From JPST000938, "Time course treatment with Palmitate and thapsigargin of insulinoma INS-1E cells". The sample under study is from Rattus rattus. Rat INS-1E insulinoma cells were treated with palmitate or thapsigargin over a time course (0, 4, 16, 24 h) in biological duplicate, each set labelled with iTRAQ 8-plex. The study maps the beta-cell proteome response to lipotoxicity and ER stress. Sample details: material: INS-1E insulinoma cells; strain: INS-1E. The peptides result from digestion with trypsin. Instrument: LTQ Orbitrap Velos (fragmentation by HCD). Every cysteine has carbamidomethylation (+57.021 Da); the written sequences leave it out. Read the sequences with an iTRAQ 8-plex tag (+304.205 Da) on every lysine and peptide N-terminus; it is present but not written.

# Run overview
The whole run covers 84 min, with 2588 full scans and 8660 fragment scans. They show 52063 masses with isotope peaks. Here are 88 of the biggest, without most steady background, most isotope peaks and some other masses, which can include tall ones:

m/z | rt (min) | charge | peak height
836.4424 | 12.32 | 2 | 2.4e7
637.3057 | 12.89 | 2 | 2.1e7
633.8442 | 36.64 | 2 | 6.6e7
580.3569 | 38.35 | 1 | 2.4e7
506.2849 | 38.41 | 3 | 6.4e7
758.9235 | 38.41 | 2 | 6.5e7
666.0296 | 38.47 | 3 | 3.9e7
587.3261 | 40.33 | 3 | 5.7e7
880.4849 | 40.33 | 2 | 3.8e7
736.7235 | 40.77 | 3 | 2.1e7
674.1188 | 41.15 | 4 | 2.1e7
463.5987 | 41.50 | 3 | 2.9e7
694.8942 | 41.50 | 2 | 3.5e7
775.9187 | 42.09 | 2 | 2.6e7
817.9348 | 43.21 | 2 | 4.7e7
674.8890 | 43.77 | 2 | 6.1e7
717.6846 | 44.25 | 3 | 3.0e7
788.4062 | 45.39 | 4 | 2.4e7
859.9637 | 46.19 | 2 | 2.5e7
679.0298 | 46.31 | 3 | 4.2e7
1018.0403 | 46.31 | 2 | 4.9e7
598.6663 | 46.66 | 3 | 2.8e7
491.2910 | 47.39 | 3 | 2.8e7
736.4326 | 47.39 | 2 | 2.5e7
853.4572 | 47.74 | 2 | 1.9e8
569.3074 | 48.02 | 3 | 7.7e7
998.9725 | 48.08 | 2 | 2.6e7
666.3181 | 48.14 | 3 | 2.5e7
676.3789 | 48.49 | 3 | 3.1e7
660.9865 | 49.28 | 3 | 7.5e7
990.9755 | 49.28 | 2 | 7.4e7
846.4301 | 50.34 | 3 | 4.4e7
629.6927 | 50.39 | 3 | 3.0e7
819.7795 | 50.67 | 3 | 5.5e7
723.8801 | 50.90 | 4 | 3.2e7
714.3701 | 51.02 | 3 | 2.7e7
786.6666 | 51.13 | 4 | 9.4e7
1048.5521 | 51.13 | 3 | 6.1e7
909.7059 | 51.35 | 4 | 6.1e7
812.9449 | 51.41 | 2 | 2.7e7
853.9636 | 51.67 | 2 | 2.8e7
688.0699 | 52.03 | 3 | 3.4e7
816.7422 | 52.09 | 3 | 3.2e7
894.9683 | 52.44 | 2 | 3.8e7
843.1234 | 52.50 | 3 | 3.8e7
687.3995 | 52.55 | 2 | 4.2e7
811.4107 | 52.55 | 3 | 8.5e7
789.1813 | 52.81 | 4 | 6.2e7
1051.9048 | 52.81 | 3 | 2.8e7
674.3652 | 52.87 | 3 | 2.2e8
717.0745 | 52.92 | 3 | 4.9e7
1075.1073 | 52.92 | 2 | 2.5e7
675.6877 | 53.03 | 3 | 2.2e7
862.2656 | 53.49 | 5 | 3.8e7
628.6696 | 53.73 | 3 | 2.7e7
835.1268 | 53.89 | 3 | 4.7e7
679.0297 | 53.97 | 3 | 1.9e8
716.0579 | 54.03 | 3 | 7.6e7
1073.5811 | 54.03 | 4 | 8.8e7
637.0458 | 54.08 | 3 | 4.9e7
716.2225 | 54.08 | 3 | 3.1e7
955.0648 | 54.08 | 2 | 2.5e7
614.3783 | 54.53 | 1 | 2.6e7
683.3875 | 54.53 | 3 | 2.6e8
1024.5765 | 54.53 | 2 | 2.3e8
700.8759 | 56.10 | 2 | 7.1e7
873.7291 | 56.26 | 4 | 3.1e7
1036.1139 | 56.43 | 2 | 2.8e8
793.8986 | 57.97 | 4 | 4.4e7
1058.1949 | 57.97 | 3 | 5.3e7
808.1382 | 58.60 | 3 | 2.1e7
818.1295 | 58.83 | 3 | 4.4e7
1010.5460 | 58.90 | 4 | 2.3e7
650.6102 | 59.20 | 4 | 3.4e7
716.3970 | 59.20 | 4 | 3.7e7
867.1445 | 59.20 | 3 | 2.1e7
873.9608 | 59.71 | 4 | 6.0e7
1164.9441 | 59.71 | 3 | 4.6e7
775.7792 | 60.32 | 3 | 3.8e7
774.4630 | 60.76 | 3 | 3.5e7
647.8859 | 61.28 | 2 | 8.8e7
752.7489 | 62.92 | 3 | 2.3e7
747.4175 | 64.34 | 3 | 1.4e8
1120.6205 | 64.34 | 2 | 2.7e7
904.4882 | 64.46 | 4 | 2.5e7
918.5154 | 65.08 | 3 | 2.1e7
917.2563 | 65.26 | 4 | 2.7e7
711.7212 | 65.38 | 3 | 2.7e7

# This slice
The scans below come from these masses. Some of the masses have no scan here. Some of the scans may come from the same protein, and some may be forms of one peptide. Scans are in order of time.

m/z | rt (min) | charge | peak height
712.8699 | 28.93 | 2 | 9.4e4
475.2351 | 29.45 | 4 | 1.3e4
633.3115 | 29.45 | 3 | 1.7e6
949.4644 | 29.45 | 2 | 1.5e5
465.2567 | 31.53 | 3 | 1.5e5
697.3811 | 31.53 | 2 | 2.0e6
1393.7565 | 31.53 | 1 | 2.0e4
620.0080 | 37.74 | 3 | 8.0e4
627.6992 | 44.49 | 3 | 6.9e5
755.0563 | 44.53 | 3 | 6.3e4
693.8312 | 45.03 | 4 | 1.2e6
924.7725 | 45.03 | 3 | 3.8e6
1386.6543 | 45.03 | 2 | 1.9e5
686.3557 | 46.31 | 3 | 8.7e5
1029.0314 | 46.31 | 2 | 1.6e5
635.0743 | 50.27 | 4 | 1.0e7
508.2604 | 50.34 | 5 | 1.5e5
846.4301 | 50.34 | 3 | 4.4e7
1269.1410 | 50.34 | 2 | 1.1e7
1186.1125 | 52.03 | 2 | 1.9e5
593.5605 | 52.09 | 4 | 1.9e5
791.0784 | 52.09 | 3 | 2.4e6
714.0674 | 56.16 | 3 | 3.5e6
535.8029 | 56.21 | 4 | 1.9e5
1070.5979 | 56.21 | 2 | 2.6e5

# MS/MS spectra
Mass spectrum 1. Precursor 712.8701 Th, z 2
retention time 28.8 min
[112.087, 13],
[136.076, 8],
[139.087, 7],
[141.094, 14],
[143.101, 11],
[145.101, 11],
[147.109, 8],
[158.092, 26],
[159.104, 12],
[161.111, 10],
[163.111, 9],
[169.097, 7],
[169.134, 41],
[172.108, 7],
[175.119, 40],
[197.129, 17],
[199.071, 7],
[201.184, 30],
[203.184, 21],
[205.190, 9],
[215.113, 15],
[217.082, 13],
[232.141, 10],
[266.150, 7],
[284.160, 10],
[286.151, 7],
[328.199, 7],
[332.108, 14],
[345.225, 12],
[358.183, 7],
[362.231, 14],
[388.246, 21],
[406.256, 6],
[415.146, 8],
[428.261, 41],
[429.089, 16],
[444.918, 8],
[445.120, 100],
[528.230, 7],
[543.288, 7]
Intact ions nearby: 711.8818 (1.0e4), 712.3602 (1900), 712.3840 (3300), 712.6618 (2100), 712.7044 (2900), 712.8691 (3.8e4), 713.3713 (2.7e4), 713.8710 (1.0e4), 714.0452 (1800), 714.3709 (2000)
Ion assignments: -
Call: not identified

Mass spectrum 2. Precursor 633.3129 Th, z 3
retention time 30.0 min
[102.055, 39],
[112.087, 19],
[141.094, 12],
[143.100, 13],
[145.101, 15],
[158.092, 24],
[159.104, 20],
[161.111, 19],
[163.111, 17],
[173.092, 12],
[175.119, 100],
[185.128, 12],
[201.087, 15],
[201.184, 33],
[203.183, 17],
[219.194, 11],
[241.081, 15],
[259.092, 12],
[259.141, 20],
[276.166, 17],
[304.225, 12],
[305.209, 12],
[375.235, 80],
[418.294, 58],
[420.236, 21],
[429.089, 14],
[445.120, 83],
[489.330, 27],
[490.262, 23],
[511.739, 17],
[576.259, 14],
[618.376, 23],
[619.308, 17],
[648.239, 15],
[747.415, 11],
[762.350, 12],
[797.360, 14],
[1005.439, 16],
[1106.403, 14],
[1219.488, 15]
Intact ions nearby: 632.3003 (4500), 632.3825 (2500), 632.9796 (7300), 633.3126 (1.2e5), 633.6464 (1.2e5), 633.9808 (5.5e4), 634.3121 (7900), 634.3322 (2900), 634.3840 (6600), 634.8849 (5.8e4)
Ion assignments: 175.12 (y1 +R), 276.17 (y2 +T), 375.24 (y3 +V), 490.26 (y4 +D), 619.31 (y5 +E), 511.74 (y8++ +SCR), 576.26 (y9++ +E), 418.29 (b1 +L), 489.33 (b2 +A), 618.38 (b3 +E), 747.42 (b4 +E), 762.35 (b10++), 158.09 (y1-NH3), 259.14 (y2-NH3), 1005.44 (y8-NH3), 173.09 (AE-CO internal), 201.09 (AE internal), 241.08 (EE-H2O internal), 259.09 (EE internal), 102.06 (imm E), 112.09 (imm R-NH3), 305.21 (tag ion)
Call: LAEEESCREDVTR
Confidence: 0.99

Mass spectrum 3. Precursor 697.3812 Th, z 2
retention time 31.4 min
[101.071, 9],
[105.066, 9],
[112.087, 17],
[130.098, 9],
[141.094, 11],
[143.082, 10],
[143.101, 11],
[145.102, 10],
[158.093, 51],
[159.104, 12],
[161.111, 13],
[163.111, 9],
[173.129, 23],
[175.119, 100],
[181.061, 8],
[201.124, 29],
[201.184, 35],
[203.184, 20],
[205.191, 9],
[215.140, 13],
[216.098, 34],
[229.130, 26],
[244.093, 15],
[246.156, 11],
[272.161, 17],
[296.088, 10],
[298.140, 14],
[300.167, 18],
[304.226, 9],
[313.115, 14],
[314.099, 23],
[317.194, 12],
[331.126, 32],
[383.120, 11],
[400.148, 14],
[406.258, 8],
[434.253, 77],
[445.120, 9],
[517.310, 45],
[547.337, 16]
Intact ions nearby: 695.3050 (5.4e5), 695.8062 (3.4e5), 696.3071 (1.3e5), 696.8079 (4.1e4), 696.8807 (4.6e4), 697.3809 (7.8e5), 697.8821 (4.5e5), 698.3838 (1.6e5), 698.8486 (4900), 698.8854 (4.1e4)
Ion assignments: 175.12 (y1 +R), 246.16 (y2 +A), 317.19 (y3 +A), 517.31 (y5 +SL), 434.25 (b1 +E), 547.34 (b2 +I), 158.09 (y1-NH3), 229.13 (y2-NH3), 300.17 (y3-NH3), 406.26 (a1), 143.08 (AA internal), 173.13 (IS-CO internal), 201.12 (IS internal), 216.10 (SQ internal), 244.09 (QD internal), 272.16 (SLA internal), 313.12 (SQD-H2O internal), 331.13 (SQD internal), 101.07 (imm Q), 112.09 (imm R-NH3)
Call: EISQDSLAAR
Confidence: 0.99

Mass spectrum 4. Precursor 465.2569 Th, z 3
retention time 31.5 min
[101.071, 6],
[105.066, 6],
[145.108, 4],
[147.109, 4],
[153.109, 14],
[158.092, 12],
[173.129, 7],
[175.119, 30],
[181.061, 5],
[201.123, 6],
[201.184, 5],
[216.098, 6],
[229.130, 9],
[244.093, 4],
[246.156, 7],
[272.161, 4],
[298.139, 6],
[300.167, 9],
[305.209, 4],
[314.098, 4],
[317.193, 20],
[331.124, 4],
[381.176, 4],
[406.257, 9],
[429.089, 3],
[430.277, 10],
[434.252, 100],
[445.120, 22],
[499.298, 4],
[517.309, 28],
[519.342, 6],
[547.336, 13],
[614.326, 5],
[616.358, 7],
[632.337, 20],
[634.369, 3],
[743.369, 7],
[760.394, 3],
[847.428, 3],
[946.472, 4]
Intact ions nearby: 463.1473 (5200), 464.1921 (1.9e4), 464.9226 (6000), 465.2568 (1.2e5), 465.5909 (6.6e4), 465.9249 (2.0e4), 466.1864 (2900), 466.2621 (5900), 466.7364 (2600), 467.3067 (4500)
Same neutral mass as scan 3, at another charge and at about the same time. Recurring here: that scan's b1, b2, y1, y2, y3 and y5.
Ion assignments: 175.12 (y1 +R), 246.16 (y2 +A), 317.19 (y3 +A), 430.28 (y4 +L), 517.31 (y5 +S), 632.34 (y6 +D), 760.39 (y7 +Q), 847.43 (y8 +S), 434.25 (b1 +E), 547.34 (b2 +I), 634.37 (b3 +S), 158.09 (y1-NH3), 229.13 (y2-NH3), 300.17 (y3-NH3), 499.30 (y5-H2O), 614.33 (y6-H2O), 743.37 (y7-NH3), 616.36 (b3-H2O), 946.47 (b6-H2O), 406.26 (a1), 519.34 (a2), 173.13 (IS-CO internal), 201.12 (IS internal), 216.10 (SQ internal), 244.09 (QD internal), 272.16 (SLA internal), 331.12 (SQD internal), 101.07 (imm Q), 305.21 (tag ion)
Call: EISQDSLAAR
Confidence: 0.99

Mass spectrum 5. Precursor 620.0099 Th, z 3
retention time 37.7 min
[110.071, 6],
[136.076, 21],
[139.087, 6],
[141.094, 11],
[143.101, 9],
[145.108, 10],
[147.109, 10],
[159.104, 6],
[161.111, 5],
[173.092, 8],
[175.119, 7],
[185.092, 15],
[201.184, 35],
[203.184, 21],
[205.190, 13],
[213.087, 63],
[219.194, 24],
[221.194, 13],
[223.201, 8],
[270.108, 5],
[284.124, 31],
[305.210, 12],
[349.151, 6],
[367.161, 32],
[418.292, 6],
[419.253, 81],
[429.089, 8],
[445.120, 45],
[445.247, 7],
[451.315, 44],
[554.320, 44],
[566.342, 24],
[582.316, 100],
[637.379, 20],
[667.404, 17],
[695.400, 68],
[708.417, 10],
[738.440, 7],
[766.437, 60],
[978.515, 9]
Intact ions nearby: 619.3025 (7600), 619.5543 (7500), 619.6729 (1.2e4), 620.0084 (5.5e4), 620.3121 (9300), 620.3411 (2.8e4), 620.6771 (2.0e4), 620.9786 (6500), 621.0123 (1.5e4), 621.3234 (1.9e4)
Ion assignments: 451.32 (y1 +K), 566.34 (y2 +D), 637.38 (y3 +A), 708.42 (y4 +A), 419.25 (b1 +N), 582.32 (b2 +Y), 695.40 (b3 +L), 766.44 (b4 +A), 978.52 (b6 +PD), 554.32 (a2), 667.40 (a3), 738.44 (a4), 173.09 (AT internal), 185.09 (PD-CO internal), 213.09 (PD internal), 284.12 (APD internal), 445.25 (YLAP internal), 136.08 (imm Y), 305.21 (tag ion)
Call: NYLAPDATAADK
Confidence: 0.99

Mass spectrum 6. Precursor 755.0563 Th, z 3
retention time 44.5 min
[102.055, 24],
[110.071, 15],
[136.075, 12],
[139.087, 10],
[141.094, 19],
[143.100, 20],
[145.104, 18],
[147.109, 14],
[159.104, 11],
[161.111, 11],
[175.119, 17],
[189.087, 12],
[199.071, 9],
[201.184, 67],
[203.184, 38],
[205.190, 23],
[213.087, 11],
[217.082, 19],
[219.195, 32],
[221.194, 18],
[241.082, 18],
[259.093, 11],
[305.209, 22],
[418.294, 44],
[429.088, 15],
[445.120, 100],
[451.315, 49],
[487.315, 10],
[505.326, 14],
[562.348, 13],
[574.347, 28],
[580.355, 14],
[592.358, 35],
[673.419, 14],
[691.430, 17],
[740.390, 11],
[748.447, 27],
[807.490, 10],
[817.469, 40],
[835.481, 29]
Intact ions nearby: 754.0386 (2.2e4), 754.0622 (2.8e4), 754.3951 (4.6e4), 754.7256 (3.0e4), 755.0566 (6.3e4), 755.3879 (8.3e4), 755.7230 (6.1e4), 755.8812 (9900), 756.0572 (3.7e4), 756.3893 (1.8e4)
Ion assignments: 451.32 (y1 +K), 580.36 (y2 +E), 740.39 (y3 +C), 418.29 (b1 +L), 505.33 (b2 +S), 592.36 (b3 +S), 691.43 (b4 +V), 748.45 (b5 +G), 835.48 (b6 +S), 562.35 (y2-H2O), 487.32 (b2-H2O), 574.35 (b3-H2O), 673.42 (b4-H2O), 817.47 (b6-H2O), 807.49 (a6), 102.06 (imm E), 305.21 (tag ion)
Call: LSSVGSISEEETCEK
Confidence: 0.99

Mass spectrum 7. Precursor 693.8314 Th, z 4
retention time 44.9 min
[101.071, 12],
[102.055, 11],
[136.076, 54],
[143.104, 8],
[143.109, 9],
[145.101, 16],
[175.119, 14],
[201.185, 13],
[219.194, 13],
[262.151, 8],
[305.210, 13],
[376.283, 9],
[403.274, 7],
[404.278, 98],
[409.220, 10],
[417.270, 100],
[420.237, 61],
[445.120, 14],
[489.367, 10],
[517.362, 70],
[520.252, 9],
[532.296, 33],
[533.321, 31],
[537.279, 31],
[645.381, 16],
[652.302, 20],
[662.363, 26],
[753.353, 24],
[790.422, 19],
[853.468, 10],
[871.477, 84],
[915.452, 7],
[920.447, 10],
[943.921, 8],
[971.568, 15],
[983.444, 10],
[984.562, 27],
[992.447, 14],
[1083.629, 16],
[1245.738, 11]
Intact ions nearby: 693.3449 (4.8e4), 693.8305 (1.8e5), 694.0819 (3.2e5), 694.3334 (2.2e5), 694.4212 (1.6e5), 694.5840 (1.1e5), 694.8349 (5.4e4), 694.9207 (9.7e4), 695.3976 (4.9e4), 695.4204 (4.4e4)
Ion assignments: 175.12 (y1 +R), 262.15 (y2 +S), 409.22 (y3 +F), 537.28 (y4 +Q), 652.30 (y5 +D), 753.35 (y6 +T), 420.24 (b1 +D), 533.32 (b2 +L), 662.36 (b3 +E), 790.42 (b4 +Q), 520.25 (y4-NH3), 983.44 (y16-NH3++), 920.45 (b13-NH3++), 101.07 (imm Q), 102.06 (imm E), 136.08 (imm Y), 305.21 (tag ion)
Call: DLEQPPYRYESSSYTDQFSR
Confidence: 0.99

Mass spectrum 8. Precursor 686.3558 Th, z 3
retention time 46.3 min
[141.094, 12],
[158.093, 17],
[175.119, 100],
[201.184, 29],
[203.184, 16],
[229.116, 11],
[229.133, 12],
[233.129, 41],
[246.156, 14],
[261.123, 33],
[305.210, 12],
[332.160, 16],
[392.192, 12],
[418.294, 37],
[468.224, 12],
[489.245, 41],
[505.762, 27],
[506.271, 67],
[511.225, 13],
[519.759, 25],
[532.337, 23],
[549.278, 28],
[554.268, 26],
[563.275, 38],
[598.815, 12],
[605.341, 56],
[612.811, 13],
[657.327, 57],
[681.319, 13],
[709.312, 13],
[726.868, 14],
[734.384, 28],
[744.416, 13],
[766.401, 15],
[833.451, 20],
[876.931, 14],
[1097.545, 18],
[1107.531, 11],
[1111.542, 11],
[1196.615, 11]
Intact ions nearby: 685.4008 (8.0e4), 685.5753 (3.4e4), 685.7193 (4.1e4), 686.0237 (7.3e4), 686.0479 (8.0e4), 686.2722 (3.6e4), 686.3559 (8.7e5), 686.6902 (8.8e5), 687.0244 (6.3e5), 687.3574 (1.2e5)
Ion assignments: 175.12 (y1 +R), 246.16 (y2 +A), 506.27 (y4 +PY), 605.34 (y5 +V), 734.38 (y6 +E), 833.45 (y7 +V), 418.29 (b1 +I), 532.34 (b2 +N), 766.40 (b4 +PD(na)), 158.09 (y1-NH3), 229.13 (y2-NH3), 392.19 (y3-NH3), 489.25 (y4-NH3), 1107.53 (b8-H2O), 229.12 (VE internal), 233.13 (PY-CO internal), 261.12 (PY internal), 332.16 (PYA internal), 305.21 (tag ion)
Call: INPDGSQSVVEVPYAR with a sodium ion in place of a proton (+21.982 Da) (unlocalised)
Confidence: 0.90

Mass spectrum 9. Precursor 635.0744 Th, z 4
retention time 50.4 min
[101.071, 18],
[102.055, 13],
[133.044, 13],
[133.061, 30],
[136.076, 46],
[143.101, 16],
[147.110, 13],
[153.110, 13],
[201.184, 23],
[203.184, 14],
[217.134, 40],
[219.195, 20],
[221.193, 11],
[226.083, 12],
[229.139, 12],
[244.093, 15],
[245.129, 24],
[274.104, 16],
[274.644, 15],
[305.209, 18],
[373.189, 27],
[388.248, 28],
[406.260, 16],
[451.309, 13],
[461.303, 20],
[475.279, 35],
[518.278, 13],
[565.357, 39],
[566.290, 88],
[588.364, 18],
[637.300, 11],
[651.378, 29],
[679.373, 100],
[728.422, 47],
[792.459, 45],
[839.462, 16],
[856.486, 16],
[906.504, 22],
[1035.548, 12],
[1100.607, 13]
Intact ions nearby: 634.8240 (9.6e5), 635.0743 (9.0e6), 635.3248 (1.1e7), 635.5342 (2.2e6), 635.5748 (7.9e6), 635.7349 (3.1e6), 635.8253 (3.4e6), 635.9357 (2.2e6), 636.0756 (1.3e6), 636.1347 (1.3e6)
Ion assignments: 133.06 (y1 +N), 565.36 (y2 +K), 728.42 (y3 +Y), 856.49 (y4 +Q), 1100.61 (y6 +PF), 406.26 (b1 +T), 566.29 (b2 +C), 679.37 (b3 +L), 792.46 (b4 +L), 906.50 (b5 +N), 1035.55 (b6 +E), 839.46 (y4-NH3), 651.38 (a3), 217.13 (PF-CO internal), 226.08 (NE-H2O internal), 244.09 (NE internal), 245.13 (PF internal), 274.10 (TGD internal), 373.19 (PFQ internal), 101.07 (imm Q), 102.06 (imm E), 133.04 (imm C(cam)), 136.08 (imm Y), 305.21 (tag ion)
Call: TCLLNETGDEPFQYKN
Confidence: 0.99

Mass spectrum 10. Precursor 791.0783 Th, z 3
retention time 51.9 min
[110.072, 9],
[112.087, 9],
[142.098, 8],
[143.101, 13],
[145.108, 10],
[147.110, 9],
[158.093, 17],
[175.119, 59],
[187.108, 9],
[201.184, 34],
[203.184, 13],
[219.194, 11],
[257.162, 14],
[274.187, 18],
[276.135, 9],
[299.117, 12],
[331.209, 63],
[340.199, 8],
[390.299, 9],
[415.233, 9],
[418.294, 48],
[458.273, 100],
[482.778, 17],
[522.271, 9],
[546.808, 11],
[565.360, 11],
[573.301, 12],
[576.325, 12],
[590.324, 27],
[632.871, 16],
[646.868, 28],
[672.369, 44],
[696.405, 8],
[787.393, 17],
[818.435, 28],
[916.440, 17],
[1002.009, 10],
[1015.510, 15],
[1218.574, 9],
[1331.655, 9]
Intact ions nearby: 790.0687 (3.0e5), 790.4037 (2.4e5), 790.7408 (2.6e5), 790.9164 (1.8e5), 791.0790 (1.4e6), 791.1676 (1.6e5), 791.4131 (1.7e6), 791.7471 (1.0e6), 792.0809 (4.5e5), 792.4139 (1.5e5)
Ion assignments: 175.12 (y1 +R), 274.19 (y2 +V), 522.27 (y4 +TM(ox)), 418.29 (b1 +I), 565.36 (b2 +F), 482.78 (b5++ +QRD), 546.81 (b6++ +Q), 590.32 (b7++ +S), 646.87 (b8++ +L), 696.41 (b9++ +V), 818.44 (b11++ +ED), 158.09 (y1-NH3), 257.16 (y2-NH3), 458.27 (y4-CH4SO), 573.30 (y5-CH4SO), 672.37 (y6-CH4SO), 787.39 (y7-CH4SO), 916.44 (y8-CH4SO), 1015.51 (y9-CH4SO), 390.30 (a1), 112.09 (imm R-NH3)
Call: IFQRDQSLVEDVDTM(ox)VR
Confidence: 0.99

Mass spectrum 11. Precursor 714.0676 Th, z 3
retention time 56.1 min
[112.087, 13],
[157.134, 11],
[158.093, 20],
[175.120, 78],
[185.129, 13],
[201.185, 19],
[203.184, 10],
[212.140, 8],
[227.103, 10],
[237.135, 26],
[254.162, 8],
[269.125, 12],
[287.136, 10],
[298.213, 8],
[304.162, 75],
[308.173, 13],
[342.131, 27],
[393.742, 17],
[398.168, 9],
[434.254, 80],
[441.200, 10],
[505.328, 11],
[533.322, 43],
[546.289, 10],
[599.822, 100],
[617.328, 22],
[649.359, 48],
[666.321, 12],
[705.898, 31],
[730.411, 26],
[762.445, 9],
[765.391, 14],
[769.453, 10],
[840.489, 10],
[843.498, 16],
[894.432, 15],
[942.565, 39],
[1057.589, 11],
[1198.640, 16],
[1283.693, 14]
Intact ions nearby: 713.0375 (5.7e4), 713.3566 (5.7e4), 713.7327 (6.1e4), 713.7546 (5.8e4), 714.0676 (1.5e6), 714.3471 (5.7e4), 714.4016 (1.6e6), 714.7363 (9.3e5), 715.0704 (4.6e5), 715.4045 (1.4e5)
Ion assignments: 175.12 (y1 +R), 304.16 (y2 +E), 546.29 (y4 +LE), 617.33 (y5 +A), 730.41 (y6 +L), 843.50 (y7 +I), 942.57 (y8 +V), 1057.59 (y9 +D), 1283.69 (y11 +PE), 434.25 (b1 +E), 533.32 (b2 +V), 393.74 (b4++ +PR), 1198.64 (b8), 599.82 (b8++), 649.36 (b9++ +V), 705.90 (b10++ +I), 762.45 (b11++ +L), 158.09 (y1-NH3), 287.14 (y2-NH3), 769.45 (b4-NH3), 840.49 (b5-NH3), 505.33 (a2), 157.13 (LA-CO internal), 185.13 (LA internal), 227.10 (PE internal), 254.16 (PR internal), 298.21 (ILA internal), 342.13 (PED internal), 441.20 (PEDV internal), 666.32 (PRAPED internal), 112.09 (imm R-NH3)
Call: EVPRAPEDVILALEER
Confidence: 0.99

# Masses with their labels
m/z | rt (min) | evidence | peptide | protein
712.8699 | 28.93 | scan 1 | unknown | -
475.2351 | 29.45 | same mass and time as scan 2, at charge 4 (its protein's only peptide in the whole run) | LAEEESCREDVTR | Glg1 (rests on one peptide)
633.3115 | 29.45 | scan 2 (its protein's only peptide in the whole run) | LAEEESCREDVTR | Glg1 (rests on one peptide)
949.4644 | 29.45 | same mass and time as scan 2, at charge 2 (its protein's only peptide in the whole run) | LAEEESCREDVTR | Glg1 (rests on one peptide)
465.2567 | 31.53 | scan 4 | EISQDSLAAR | Tjp1
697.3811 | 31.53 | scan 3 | EISQDSLAAR | Tjp1
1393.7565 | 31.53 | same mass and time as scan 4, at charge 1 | EISQDSLAAR | Tjp1
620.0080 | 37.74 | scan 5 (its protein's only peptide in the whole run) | NYLAPDATAADK | Aff4 (rests on one peptide)
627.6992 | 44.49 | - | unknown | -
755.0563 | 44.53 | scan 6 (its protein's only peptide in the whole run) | LSSVGSISEEETCEK | Wnt4 (rests on one peptide)
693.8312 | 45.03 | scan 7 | DLEQPPYRYESSSYTDQFSR | Tjp1
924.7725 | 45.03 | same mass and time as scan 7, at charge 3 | DLEQPPYRYESSSYTDQFSR | Tjp1
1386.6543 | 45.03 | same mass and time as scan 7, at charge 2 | DLEQPPYRYESSSYTDQFSR | Tjp1
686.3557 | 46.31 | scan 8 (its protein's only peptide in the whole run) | INPDGSQSVVEVPYAR with a sodium ion in place of a proton (+21.982 Da); the site is not settled | Cnpy2 (rests on one peptide)
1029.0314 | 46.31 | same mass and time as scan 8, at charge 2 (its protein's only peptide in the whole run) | INPDGSQSVVEVPYAR, carrying a sodium ion in place of a proton (+21.982 Da) at an undetermined site | Cnpy2 (rests on one peptide)
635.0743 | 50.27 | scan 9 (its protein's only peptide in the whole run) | TCLLNETGDEPFQYKN | Glul (rests on one peptide)
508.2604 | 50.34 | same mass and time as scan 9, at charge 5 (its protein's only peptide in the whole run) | TCLLNETGDEPFQYKN | Glul (rests on one peptide)
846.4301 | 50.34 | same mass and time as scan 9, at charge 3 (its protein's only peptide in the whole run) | TCLLNETGDEPFQYKN | Glul (rests on one peptide)
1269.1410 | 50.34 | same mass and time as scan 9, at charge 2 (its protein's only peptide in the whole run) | TCLLNETGDEPFQYKN | Glul (rests on one peptide)
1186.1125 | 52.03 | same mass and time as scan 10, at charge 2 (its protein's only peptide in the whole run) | IFQRDQSLVEDVDTM(ox)VR | Plbd2 (rests on one peptide)
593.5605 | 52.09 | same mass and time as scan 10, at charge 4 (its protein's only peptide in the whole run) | IFQRDQSLVEDVDTM(ox)VR | Plbd2 (rests on one peptide)
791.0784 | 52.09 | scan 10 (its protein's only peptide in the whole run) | IFQRDQSLVEDVDTM(ox)VR | Plbd2 (rests on one peptide)
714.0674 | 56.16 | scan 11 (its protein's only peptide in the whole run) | EVPRAPEDVILALEER | Mettl16 (rests on one peptide)
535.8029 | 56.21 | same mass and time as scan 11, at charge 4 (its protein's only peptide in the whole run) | EVPRAPEDVILALEER | Mettl16 (rests on one peptide)
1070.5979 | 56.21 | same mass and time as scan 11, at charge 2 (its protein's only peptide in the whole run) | EVPRAPEDVILALEER | Mettl16 (rests on one peptide)

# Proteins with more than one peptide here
- Scans 3, 4 and 7: 2 peptides of Tight junction protein ZO-1 (Tjp1, A0A0G2K2P5, Rattus norvegicus). These scans cover residues 210-219 and 1053-1072 of its 1765 residues.